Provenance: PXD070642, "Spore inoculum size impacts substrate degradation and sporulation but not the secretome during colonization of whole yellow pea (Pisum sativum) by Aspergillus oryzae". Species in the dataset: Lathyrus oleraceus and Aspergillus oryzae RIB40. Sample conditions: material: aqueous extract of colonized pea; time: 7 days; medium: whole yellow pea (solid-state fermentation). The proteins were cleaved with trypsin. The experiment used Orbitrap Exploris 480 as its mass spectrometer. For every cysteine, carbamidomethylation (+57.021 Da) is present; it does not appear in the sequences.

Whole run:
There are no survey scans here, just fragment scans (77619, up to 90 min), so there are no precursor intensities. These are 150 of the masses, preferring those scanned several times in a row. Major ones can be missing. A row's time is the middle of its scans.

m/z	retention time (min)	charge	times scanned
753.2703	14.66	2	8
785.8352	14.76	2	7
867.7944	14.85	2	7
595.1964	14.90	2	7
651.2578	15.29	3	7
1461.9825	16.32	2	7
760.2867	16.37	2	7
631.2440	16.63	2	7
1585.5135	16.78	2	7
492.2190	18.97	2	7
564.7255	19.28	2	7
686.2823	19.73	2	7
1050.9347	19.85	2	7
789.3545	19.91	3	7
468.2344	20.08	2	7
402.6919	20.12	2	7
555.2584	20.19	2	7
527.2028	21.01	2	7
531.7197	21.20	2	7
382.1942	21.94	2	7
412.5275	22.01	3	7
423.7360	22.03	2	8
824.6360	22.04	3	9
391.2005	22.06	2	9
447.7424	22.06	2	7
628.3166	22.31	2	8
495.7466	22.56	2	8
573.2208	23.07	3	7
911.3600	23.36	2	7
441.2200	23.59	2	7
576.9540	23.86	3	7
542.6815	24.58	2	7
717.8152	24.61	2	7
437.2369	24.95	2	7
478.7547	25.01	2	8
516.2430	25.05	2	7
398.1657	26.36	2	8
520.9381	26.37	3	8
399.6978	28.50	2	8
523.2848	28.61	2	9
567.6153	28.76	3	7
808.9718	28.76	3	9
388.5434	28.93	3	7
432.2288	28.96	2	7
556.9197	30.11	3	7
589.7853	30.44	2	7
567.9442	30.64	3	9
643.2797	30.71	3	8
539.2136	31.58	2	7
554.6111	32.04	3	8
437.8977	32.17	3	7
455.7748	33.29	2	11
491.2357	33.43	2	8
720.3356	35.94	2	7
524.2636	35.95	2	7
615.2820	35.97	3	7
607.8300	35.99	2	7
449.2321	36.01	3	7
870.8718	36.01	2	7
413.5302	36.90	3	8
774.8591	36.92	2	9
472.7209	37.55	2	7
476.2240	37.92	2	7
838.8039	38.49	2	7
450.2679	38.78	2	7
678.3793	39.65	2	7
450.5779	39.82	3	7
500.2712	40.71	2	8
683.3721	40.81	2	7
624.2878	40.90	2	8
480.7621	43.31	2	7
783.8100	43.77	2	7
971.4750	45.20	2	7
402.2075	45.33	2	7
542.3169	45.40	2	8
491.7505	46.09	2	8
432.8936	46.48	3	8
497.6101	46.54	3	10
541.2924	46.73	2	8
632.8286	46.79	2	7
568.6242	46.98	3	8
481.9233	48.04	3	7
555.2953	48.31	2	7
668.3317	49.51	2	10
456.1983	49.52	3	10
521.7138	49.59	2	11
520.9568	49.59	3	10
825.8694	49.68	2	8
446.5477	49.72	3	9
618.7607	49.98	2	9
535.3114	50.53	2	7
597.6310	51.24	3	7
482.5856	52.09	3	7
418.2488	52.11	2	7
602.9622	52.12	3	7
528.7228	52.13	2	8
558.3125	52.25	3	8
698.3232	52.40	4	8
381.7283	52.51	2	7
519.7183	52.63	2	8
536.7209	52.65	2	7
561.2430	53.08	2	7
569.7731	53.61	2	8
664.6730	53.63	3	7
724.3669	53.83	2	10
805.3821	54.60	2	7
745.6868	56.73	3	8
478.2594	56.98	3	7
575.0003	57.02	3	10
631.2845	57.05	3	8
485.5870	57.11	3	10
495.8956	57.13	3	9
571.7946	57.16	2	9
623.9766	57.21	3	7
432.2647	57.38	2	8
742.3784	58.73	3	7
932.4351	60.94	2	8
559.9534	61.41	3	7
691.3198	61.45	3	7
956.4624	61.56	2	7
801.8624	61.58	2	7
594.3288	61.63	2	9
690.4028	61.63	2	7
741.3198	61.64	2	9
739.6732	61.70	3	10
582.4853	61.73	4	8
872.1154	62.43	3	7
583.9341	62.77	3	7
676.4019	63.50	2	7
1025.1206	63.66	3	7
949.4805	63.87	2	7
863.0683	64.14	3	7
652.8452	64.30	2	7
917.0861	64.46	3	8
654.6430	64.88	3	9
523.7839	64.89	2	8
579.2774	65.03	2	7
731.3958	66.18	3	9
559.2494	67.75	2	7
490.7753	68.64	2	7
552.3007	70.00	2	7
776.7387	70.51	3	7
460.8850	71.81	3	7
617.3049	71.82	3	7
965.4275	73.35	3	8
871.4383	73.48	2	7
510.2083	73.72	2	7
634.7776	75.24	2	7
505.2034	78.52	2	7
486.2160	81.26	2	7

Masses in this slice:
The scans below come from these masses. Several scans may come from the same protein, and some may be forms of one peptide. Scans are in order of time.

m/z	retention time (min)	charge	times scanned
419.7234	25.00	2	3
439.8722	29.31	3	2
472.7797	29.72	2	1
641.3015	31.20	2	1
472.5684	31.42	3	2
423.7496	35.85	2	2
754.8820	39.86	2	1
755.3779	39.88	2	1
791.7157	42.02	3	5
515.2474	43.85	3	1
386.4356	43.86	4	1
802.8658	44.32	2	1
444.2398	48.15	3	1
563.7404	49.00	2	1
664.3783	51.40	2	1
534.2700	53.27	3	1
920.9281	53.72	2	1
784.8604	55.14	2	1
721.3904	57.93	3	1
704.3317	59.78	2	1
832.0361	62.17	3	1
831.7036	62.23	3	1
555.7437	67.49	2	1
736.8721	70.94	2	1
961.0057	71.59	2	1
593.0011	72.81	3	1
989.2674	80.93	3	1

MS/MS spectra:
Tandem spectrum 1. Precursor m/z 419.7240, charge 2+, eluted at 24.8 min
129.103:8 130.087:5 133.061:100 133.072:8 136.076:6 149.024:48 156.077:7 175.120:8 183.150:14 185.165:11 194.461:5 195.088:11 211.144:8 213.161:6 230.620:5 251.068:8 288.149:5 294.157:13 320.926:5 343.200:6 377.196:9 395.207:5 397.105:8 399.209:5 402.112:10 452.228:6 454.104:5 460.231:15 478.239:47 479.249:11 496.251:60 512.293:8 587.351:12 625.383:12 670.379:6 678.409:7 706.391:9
Annotated peaks:
mz,ion
133.061,y1
183.150,int. PI-CO
195.088,b2
211.144,int. PI
288.149,b6-H2O++
294.157,b3
343.200,y3
377.196,b4-H2O
395.207,b4
478.239,b5-H2O
496.251,b5
706.391,b7
Potential peptides: {"HGVTTPIN": "good"}
Protein: DNA, SC023 (AO090023000702, Q2UGV0)

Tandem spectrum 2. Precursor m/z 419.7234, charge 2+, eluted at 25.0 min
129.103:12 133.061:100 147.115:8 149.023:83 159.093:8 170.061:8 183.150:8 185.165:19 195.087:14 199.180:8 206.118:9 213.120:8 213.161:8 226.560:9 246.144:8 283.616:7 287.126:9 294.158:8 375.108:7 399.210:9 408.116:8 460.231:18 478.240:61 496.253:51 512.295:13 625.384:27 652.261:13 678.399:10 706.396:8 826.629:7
The same precursor as scan 1 and at about the same time. Shared peaks include that scan's b2, b3, b5, b7 and y1.
Annotated peaks:
mz,ion
133.061,y1
195.087,b2
246.144,y2
294.158,b3
478.240,b5-H2O
496.253,b5
678.399,a7
706.396,b7
Potential peptides: {"HGVTTPIN": "firm"}
Protein: DNA, SC023 (AO090023000702, Q2UGV0)

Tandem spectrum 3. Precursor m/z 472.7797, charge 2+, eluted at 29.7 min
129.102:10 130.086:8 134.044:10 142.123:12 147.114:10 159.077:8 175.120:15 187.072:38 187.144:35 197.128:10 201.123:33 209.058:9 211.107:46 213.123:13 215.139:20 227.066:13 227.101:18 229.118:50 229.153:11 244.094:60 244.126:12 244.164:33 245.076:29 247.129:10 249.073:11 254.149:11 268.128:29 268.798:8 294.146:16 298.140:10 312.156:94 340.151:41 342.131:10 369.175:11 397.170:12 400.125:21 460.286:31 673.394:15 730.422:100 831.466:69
Annotated peaks:
mz,ion
175.120,y1
187.144,a2
197.128,b2-H2O
215.139,b2
244.164,a3
254.149,b3-H2O
369.175,b4-NH3
460.286,y4
673.394,y6
730.422,y7
831.466,y8
Potential peptides: {"ITGNVATIR": "good"}
Protein: DNA, SC113 (AO090120000058, Q2U6X3)

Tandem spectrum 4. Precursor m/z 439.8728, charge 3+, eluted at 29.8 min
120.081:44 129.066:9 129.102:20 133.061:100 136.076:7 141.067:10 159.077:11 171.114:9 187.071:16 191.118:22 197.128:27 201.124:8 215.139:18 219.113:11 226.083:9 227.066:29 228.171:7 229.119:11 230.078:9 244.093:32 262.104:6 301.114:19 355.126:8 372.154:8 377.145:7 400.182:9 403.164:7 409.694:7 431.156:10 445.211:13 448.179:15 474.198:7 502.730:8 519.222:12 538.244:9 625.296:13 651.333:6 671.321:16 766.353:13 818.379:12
Annotated peaks:
mz,ion
120.081,Imm-F
129.102,y1-H2O
215.139,a2
409.694,y7++
445.211,y8++
502.730,y9++
538.244,y10++
818.379,y7
Potential peptides: {"EIADAFNEHGSK": "good"}
Protein: DNA, SC003 (AO090003000336, Q2ULN5)

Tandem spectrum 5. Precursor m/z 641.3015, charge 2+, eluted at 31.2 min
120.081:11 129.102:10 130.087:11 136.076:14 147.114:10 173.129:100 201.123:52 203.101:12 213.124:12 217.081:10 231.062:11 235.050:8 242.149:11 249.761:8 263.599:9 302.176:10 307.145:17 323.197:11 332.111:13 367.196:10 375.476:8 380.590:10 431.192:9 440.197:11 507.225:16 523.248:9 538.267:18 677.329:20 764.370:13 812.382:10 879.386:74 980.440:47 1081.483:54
Annotated peaks:
mz,ion
129.102,y1-H2O
130.087,y1-NH3
147.114,y1
173.129,a2
201.123,b2
203.101,int. TT
217.081,int. TD
242.149,int. GLA
302.176,b3
307.145,y2
431.192,y8-H2O++
440.197,y8++
507.225,y4
677.329,y6
764.370,y7
879.386,y8
980.440,y9
1081.483,y10
Potential peptides: {"SLTTDSGLAECK": "firm"}
Protein: DNA, SC020 (AO090020000699, Q2U3M3)

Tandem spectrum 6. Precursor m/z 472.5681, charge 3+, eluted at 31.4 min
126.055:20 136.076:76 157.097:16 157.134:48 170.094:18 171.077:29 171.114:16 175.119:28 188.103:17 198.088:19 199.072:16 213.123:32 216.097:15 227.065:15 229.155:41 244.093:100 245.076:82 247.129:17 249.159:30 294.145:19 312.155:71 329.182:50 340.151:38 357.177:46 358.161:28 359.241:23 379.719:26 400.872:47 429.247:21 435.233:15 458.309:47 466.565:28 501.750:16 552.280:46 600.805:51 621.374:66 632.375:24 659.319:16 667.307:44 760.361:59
Annotated peaks:
mz,ion
136.076,Imm-Y
175.119,y1
188.103,a2
198.088,b2-H2O
199.072,b2-NH3
216.097,b2
359.241,y3
379.719,y6++
400.872,y10+++
435.233,y7-H2O++
458.309,y4
466.565,precursor-H2O+++
501.750,y8++
552.280,y9++
600.805,y10++
621.374,y5
Potential peptides: {"QSPTDEHYVLAR": "firm"}
Protein: DNA, SC003 (AO090003000336, Q2ULN5)

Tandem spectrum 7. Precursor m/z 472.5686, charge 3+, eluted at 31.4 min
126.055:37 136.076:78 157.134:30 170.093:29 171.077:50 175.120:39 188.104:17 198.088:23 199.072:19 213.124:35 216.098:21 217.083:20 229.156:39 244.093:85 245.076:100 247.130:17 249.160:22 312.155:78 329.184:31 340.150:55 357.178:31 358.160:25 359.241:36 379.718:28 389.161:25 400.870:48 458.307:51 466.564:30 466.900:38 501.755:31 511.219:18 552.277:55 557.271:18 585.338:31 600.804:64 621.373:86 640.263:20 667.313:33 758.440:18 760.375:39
Same precursor as scan 6 and at about the same time. Shared peaks include scan 6's y3, y4, y5, y6++, y8++, y9++, y10++ and y10+++.
Annotated peaks:
mz,ion
136.076,Imm-Y
175.120,y1
188.104,a2
198.088,b2-H2O
199.072,b2-NH3
216.098,b2
217.083,int. TD
245.076,int. DE
359.241,y3
379.718,y6++
389.161,b7-H2O++
400.870,y10+++
458.307,y4
466.564,precursor-H2O+++
466.900,precursor-NH3+++
501.755,y8++
511.219,b5-H2O
552.277,y9++
600.804,y10++
621.373,y5
640.263,b6-H2O
758.440,y6
Potential peptides: {"QSPTDEHYVLAR": "firm"}
Protein: DNA, SC003 (AO090003000336, Q2ULN5)

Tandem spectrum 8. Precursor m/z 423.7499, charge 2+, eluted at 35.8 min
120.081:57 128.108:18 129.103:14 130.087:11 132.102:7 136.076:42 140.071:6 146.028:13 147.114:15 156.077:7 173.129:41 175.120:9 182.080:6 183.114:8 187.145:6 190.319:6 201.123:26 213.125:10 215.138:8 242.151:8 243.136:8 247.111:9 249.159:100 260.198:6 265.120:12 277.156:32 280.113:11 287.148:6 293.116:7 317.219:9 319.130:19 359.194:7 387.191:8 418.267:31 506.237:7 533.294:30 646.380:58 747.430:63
Annotated peaks:
mz,ion
129.103,y1-H2O
130.087,y1-NH3
147.114,y1
173.129,a2
183.114,b2-H2O
187.145,int. TI-CO
201.123,b2
215.138,int. TI
260.198,y2
317.219,y3
387.191,int. IDTG
418.267,y4
533.294,y5
646.380,y6
747.430,y7
Potential peptides: {"VTIDTGLK": "firm"}
Protein: DNA, SC020 (AO090020000699, Q2U3M3)

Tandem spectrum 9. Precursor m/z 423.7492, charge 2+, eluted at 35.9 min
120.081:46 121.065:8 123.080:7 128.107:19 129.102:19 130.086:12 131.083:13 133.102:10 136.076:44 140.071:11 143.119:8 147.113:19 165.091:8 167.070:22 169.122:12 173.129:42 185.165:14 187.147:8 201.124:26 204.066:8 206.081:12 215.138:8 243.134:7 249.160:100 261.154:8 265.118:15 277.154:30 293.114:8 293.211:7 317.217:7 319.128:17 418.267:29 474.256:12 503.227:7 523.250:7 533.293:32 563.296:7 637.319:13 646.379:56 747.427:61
Same precursor as scan 8 and at about the same time. The peaks in common include scan 8's b2, y1, y3, y4, y5, y6 and y7.
Annotated peaks:
mz,ion
129.102,y1-H2O
130.086,y1-NH3
147.113,y1
173.129,a2
201.124,b2
317.217,y3
418.267,y4
533.293,y5
646.379,y6
747.427,y7
Potential peptides: {"VTIDTGLK": "firm"}
Protein: DNA, SC020 (AO090020000699, Q2U3M3)

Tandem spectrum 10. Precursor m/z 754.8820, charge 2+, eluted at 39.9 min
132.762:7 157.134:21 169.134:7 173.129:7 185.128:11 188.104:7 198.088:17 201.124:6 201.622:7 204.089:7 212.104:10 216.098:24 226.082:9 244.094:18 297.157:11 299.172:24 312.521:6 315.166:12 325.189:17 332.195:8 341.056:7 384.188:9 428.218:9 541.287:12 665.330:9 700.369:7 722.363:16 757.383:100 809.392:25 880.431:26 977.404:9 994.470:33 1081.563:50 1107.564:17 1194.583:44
Annotated peaks:
mz,ion
173.129,int. TV-CO
188.104,a2
198.088,b2-H2O
201.124,int. TV
216.098,b2
297.157,b3-H2O
299.172,int. LNA
315.166,b3
384.188,b4-H2O
665.330,y7
700.369,b7
722.363,y8
809.392,y9
880.431,y10
994.470,y11
1107.564,y12
1194.583,y13
Potential peptides: {"NTVSLNASGSGGAFAR": "good"}
Protein: DNA, SC113 (AO090120000058, Q2U6X3)

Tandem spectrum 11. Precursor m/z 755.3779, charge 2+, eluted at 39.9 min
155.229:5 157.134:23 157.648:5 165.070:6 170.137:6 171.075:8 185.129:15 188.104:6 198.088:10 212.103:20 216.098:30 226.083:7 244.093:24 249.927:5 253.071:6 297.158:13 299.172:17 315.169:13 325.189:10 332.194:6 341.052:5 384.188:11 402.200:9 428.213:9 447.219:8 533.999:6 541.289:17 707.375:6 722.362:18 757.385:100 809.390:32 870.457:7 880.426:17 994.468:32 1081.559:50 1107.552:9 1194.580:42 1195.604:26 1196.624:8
Annotated peaks:
mz,ion
188.104,a2
198.088,b2-H2O
216.098,b2
297.158,b3-H2O
299.172,int. LNA
315.169,b3
384.188,b4-H2O
402.200,b4
722.362,y8
809.390,y9
880.426,y10
994.468,y11
1107.552,y12
1194.580,y13
Potential peptides: {"NTVSLNASGSGGAFAR as its M+1 isotope": "good"}
Protein: DNA, SC113 (AO090120000058, Q2U6X3)

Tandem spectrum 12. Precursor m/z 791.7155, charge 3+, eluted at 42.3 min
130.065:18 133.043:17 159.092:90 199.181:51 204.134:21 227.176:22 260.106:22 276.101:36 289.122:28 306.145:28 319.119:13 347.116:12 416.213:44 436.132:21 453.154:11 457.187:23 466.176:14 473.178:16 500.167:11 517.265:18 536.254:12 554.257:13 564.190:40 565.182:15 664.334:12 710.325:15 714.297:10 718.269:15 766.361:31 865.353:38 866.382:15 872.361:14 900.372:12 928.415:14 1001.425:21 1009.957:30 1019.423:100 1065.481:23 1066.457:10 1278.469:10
Annotated peaks: no assignments
Potential peptides: no peptide assigned

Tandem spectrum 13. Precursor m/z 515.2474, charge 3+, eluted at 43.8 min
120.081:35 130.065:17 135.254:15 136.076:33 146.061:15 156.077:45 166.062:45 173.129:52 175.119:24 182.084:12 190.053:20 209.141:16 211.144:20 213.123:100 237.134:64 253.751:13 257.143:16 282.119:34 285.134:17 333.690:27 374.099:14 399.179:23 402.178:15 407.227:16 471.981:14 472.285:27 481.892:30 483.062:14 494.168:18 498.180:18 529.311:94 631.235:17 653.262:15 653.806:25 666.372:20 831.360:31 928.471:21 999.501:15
Annotated peaks:
mz,ion
120.081,Imm-F
175.119,y1
209.141,a2
237.134,b2
333.690,y6++
407.227,y7++
472.285,y4
481.892,y12+++
494.168,int. FCAD
529.311,y5
653.806,y11++
666.372,y6
928.471,y8
999.501,y9
Potential peptides: {"VHFCADFHGPSIR as its M+1 isotope": "firm"}
Protein: DNA, SC113 (AO090120000058, Q2U6X3)

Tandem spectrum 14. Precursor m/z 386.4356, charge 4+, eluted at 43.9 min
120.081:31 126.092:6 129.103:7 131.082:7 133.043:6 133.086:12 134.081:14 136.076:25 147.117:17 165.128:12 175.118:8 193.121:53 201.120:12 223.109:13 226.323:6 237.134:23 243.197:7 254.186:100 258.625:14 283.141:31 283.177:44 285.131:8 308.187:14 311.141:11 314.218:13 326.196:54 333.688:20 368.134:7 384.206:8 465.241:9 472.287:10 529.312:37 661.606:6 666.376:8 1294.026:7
Annotated peaks:
mz,ion
120.081,Imm-F
133.043,Imm-C(cam)
175.118,y1
237.134,b2
333.688,y6++
384.206,b3
472.287,y4
529.312,y5
666.376,y6
Potential peptides: {"VHFCADFHGPSIR": "firm"}
Protein: DNA, SC113 (AO090120000058, Q2U6X3)

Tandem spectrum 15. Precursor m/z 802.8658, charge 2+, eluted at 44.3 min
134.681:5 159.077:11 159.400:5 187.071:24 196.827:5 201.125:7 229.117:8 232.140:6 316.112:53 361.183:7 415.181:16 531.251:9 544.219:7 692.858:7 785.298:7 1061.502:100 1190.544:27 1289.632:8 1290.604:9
Annotated peaks:
mz,ion
159.077,a2
187.071,b2
201.125,int. EV-CO
229.117,int. EV
232.140,y2
316.112,b3
361.183,y3
415.181,b4
531.251,y9++
544.219,b5
1061.502,y9
1190.544,y10
Potential peptides: {"DAEVEPENFNVEGR": "good"}
Protein: DNA, SC113 (AO090120000058, Q2U6X3)

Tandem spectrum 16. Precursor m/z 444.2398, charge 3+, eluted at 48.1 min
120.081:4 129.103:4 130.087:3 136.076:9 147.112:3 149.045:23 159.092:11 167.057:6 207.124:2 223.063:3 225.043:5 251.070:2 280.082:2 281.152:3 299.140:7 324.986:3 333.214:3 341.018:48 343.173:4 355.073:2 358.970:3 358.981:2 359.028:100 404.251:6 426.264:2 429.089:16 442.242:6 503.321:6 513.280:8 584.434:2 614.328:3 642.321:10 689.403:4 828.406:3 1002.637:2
Annotated peaks:
mz,ion
129.103,y1-H2O
130.087,y1-NH3
147.112,y1
159.092,Imm-W
333.214,y3
343.173,b3
404.251,y4
442.242,b4
503.321,y5
513.280,b5
614.328,a6
642.321,b6
689.403,y6
828.406,b7
Potential peptides: {"RGEVAEWVASVK": "firm"}
Protein: DNA, SC003 (AO090003000336, Q2ULN5)

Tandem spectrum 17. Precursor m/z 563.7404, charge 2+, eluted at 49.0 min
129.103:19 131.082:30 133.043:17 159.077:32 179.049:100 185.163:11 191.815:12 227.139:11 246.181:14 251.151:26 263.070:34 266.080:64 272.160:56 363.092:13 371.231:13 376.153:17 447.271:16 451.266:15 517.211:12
Annotated peaks:
mz,ion
131.082,a2
133.043,Imm-C(cam)
159.077,b2
179.049,y1
263.070,int. DM[+15.9949]
266.080,y2
272.160,b3
363.092,y3-H2O
371.231,b4
376.153,int. DM[+15.9949]L
Potential peptides: {"SALVDM[+15.9949]LDSC": "firm"}
Protein: DNA, SC012 (AO090012000695, Q2UC87)

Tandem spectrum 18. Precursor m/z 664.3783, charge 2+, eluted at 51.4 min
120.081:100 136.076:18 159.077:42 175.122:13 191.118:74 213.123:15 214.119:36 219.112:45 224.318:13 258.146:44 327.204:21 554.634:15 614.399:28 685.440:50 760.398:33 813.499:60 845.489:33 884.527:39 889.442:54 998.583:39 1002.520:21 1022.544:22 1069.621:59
Annotated peaks:
mz,ion
159.077,b2
175.122,y1
258.146,b3
327.204,int. AALA
614.399,y6
685.440,y7
813.499,y8
884.527,y9
998.583,y10
1069.621,y11
Potential peptides: {"TGVANAQAALALAR as its M+1 isotope": "firm"}
Protein: DNA, SC020 (AO090020000699, Q2U3M3)

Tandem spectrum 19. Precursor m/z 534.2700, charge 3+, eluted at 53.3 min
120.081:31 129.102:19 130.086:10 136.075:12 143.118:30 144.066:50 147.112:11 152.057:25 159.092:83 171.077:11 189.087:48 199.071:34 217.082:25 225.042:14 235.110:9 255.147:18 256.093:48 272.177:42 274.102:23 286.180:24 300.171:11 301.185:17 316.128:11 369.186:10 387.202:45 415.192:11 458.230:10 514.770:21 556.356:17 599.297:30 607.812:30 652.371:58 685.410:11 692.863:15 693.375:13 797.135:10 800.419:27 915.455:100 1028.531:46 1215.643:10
Annotated peaks:
mz,ion
129.102,y1-H2O
130.086,y1-NH3
147.112,y1
159.092,Imm-W
189.087,a2
199.071,b2-H2O
217.082,b2
256.093,b3-H2O
272.177,int. IW-CO
274.102,b3
300.171,int. IW
301.185,y3
458.230,y8++
514.770,y9++
556.356,y5
599.297,y10-NH3++
607.812,y10++
685.410,y6
692.863,y12++
800.419,y7
915.455,y8
1028.531,y9
Potential peptides: {"DTGIWLDDEVRPGK": "firm"}
Protein: DNA, SC113 (AO090120000058, Q2U6X3)

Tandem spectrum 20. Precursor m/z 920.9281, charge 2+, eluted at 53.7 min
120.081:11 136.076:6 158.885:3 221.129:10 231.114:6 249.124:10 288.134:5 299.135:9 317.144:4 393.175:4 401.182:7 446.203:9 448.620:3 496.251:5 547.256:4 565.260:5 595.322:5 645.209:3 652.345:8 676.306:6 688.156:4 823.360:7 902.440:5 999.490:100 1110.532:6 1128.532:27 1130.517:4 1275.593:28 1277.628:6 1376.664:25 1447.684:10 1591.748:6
Annotated peaks:
mz,ion
120.081,Imm-F
136.076,Imm-Y
221.129,a2
231.114,b2-H2O
249.124,b2
288.134,b3-H2O
317.144,int. TGSA
393.175,b4
446.203,b5-H2O
496.251,y4
547.256,b6-H2O
565.260,b6
595.322,y5
652.345,y6
823.360,b8-H2O
902.440,y8
999.490,y9
1110.532,y10-H2O
1128.532,y10
1275.593,y11
1376.664,y12
1447.684,y13
1591.748,y15
Potential peptides: {"FTGSATFEPSYGVGTYR as its M+1 isotope": "firm"}
Protein: DNA, SC113 (AO090120000058, Q2U6X3)

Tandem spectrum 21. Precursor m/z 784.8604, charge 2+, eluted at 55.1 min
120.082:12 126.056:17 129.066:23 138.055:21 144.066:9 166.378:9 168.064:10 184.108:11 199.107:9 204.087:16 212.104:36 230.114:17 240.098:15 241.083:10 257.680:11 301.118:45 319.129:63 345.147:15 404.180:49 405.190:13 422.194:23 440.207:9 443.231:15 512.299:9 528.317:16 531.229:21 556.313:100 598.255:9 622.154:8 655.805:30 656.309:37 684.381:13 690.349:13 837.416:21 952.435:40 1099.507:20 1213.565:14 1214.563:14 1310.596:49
Annotated peaks:
mz,ion
120.082,Imm-F
230.114,a2
240.098,b2-H2O
241.083,b2-NH3
598.255,b5-H2O
655.805,y11++
656.309,y11++ M+1
690.349,y6
837.416,y7
952.435,y8
1099.507,y9
1213.565,y10
1214.563,y10 M+1
1310.596,y11
Potential peptides: {"EQPNFDFEDTVAR as its M+1 isotope": "firm"}
Protein: DNA, SC113 (AO090120000058, Q2U6X3)

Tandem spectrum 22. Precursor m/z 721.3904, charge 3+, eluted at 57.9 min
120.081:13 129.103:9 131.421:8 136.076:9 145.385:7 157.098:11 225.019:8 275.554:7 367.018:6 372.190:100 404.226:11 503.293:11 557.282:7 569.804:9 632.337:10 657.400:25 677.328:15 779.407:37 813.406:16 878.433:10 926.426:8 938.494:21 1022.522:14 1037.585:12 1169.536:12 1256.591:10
Annotated peaks:
mz,ion
120.081,Imm-F
404.226,y4
503.293,y5
569.804,b11++
632.337,y6
779.407,y7
938.494,b9
1022.522,y10
Potential peptides: {"VVATHTSLEVTSGVFEVTGAR as its M+2 isotope": "good"}
Protein: DNA, SC003 (AO090003000336, Q2ULN5)

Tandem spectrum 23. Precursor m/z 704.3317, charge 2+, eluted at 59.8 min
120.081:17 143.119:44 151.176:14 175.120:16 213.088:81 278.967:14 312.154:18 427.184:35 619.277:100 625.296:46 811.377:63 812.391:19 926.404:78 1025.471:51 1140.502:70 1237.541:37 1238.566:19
Annotated peaks:
mz,ion
143.119,a2
175.120,y1
213.088,int. PD
312.154,int. PDV
427.184,int. PDVD
619.277,y10++
625.296,y5
811.377,y6
926.404,y7
1025.471,y8
1140.502,y9
1237.541,y10
Potential peptides: {"GIPDVDWDTAYR": "firm"}
Protein: DNA, SC113 (AO090120000058, Q2U6X3)

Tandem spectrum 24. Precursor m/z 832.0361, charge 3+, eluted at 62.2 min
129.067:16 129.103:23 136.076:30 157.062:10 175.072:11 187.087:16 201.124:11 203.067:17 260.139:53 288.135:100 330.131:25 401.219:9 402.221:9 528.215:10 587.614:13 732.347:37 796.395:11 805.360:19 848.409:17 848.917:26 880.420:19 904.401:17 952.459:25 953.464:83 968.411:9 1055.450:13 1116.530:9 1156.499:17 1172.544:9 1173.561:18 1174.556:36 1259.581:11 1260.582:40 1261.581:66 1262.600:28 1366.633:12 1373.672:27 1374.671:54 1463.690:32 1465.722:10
Annotated peaks:
mz,ion
129.103,y1-H2O
136.076,Imm-Y
175.072,a2
201.124,y2-NH3
203.067,b2
732.347,y12++
796.395,y13++
805.360,y6
968.411,y7
1055.450,y8
1156.499,y9
1366.633,y11
1463.690,y12
Potential peptides: {"SDDGPEDWKPPLTSYYCTYAK as its M+1 isotope": "good"}
Protein: DNA, SC012 (AO090012000695, Q2UC87)

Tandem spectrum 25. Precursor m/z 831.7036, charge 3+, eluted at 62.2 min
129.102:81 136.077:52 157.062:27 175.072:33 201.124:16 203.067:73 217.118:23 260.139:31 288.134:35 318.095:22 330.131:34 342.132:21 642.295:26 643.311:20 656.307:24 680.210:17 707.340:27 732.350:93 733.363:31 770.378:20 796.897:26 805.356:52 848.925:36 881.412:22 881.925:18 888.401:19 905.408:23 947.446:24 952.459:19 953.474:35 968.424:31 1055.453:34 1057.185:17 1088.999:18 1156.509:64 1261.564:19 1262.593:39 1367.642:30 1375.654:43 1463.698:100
Annotated peaks:
mz,ion
129.102,y1-H2O
136.077,Imm-Y
175.072,a2
201.124,y2-NH3
203.067,b2
318.095,b3
342.132,int. PED
642.295,y5
656.307,int. PEDWK
732.350,y12++
805.356,y6
968.424,y7
1055.453,y8
1156.509,y9
1463.698,y12
Potential peptides: {"SDDGPEDWKPPLTSYYCTYAK": "good"}
Protein: DNA, SC012 (AO090012000695, Q2UC87)

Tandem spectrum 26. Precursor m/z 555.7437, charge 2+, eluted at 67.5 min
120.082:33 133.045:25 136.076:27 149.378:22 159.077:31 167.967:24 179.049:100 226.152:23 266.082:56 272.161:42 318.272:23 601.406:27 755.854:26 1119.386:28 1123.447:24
Relative to scan 17, the neutral mass is about 15.99 Da lighter. Shared peaks include that scan's b2, b3, y1 and y2.
Annotated peaks:
mz,ion
133.045,Imm-C(cam)
159.077,b2
179.049,y1
266.082,y2
272.161,b3
Potential peptides: {"SALVDMLDSC": "good"}
Protein: DNA, SC012 (AO090012000695, Q2UC87)

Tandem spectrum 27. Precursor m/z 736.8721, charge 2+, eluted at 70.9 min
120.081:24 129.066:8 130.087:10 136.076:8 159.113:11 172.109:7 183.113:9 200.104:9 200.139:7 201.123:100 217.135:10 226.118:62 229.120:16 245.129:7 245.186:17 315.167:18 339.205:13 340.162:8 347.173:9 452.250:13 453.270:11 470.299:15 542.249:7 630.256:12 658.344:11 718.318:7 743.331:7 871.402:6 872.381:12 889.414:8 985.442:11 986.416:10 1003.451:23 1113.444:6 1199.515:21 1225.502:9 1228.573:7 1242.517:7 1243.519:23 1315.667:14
Annotated peaks:
mz,ion
120.081,Imm-F
172.109,a2
200.104,b2
245.186,y2
339.205,int. PQL
340.162,int. NPQ
347.173,b3
453.270,y4-NH3
470.299,y4
630.256,b6-NH3
743.331,b7-NH3
871.402,b8-H2O
872.381,b8-NH3
889.414,b8
985.442,b9-H2O
986.416,b9-NH3
1003.451,b9
1228.573,b11
Potential peptides: {"QAFANDLENPQLL": "good"}
Protein: DNA, SC012 (AO090012000695, Q2UC87)

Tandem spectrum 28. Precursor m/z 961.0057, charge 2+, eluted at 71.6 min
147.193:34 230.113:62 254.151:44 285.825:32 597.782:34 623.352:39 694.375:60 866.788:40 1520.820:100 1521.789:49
Annotated peaks:
mz,ion
230.113,int. TQ
254.151,b3-H2O
623.352,y5
694.375,y6
1520.820,y15
Potential peptides: {"GLTQGGSNADVLIAEAYLK as its M+1 isotope": "tentative"}
Protein: DNA, SC113 (AO090120000058, Q2U6X3), if the peptide is right

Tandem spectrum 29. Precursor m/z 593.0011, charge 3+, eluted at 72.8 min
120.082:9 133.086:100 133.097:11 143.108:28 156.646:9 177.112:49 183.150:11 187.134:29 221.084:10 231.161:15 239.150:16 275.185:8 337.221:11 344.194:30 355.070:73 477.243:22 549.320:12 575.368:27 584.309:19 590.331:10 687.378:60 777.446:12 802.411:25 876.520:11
Annotated peaks:
mz,ion
344.194,y6++
477.243,y4
549.320,b5
590.331,y5
687.378,y6
802.411,y7
876.520,b8
Potential peptides: {"GIHQLITLVDPLSQSR": "good"}
Protein: DNA, SC113 (AO090120000058, Q2U6X3)

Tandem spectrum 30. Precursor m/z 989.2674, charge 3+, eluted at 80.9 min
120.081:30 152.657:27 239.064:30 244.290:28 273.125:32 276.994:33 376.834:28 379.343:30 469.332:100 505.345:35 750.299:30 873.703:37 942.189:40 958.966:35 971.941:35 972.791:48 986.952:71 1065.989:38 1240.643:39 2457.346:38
Annotated peaks: no assignments
Potential peptides: none found

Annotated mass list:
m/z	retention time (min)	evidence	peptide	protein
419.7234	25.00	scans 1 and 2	HGVTTPIN	DNA, SC023 (Q2UGV0)
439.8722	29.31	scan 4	EIADAFNEHGSK	DNA, SC003 (Q2ULN5)
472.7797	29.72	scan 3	ITGNVATIR	DNA, SC113 (Q2U6X3)
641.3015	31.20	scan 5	SLTTDSGLAECK	DNA, SC020 (Q2U3M3)
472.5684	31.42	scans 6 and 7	QSPTDEHYVLAR	DNA, SC003 (Q2ULN5)
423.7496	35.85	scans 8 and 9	VTIDTGLK	DNA, SC020 (Q2U3M3)
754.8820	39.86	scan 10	NTVSLNASGSGGAFAR	DNA, SC113 (Q2U6X3)
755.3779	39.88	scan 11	NTVSLNASGSGGAFAR as its M+1 isotope	DNA, SC113 (Q2U6X3)
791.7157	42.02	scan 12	not assigned	-
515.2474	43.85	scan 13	VHFCADFHGPSIR as its M+1 isotope	DNA, SC113 (Q2U6X3)
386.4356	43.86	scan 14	VHFCADFHGPSIR	DNA, SC113 (Q2U6X3)
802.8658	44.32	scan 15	DAEVEPENFNVEGR	DNA, SC113 (Q2U6X3)
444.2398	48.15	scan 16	RGEVAEWVASVK	DNA, SC003 (Q2ULN5)
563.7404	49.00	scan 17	SALVDM[+15.9949]LDSC	DNA, SC012 (Q2UC87)
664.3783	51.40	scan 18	TGVANAQAALALAR as its M+1 isotope	DNA, SC020 (Q2U3M3)
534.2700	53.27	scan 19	DTGIWLDDEVRPGK	DNA, SC113 (Q2U6X3)
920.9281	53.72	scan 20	FTGSATFEPSYGVGTYR as its M+1 isotope	DNA, SC113 (Q2U6X3)
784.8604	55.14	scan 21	EQPNFDFEDTVAR as its M+1 isotope	DNA, SC113 (Q2U6X3)
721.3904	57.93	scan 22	VVATHTSLEVTSGVFEVTGAR as its M+2 isotope	DNA, SC003 (Q2ULN5)
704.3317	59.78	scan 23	GIPDVDWDTAYR	DNA, SC113 (Q2U6X3)
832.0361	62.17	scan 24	SDDGPEDWKPPLTSYYCTYAK as its M+1 isotope	DNA, SC012 (Q2UC87)
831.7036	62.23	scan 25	SDDGPEDWKPPLTSYYCTYAK	DNA, SC012 (Q2UC87)
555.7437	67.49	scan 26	SALVDMLDSC	DNA, SC012 (Q2UC87)
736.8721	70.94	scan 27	QAFANDLENPQLL	DNA, SC012 (Q2UC87)
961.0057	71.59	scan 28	GLTQGGSNADVLIAEAYLK as its M+1 isotope (uncertain)	DNA, SC113 (Q2U6X3), if the peptide is right
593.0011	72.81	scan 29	GIHQLITLVDPLSQSR	DNA, SC113 (Q2U6X3)
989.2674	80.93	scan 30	not assigned	-

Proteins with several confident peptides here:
- Scans 3, 10, 11, 13, 14, 15, 19, 20, 21, 23 and 29: 9 peptides of DNA, SC113 (AO090120000058, Q2U6X3). These scans cover residues 233-292, 323-335, 402-417, 461-472, 477-490 and 740-748 of its 814 residues. Scan 28 may belong here too.
- Scans 4, 6, 7, 16 and 22: 4 peptides of DNA, SC003 (AO090003000336, Q2ULN5). These scans cover residues 235-246, 267-278 and 286-318 of its 365 residues.
- Scans 5, 8, 9 and 18: 3 peptides of DNA, SC020 (AO090020000699, Q2U3M3). These scans cover residues 126-139 and 255-274 of its 343 residues.
- Scans 17, 24, 25, 26 and 27: 3 peptides of DNA, SC012 (AO090012000695, Q2UC87). These scans cover residues 448-460, 471-491 and 510-519 of its 519 residues.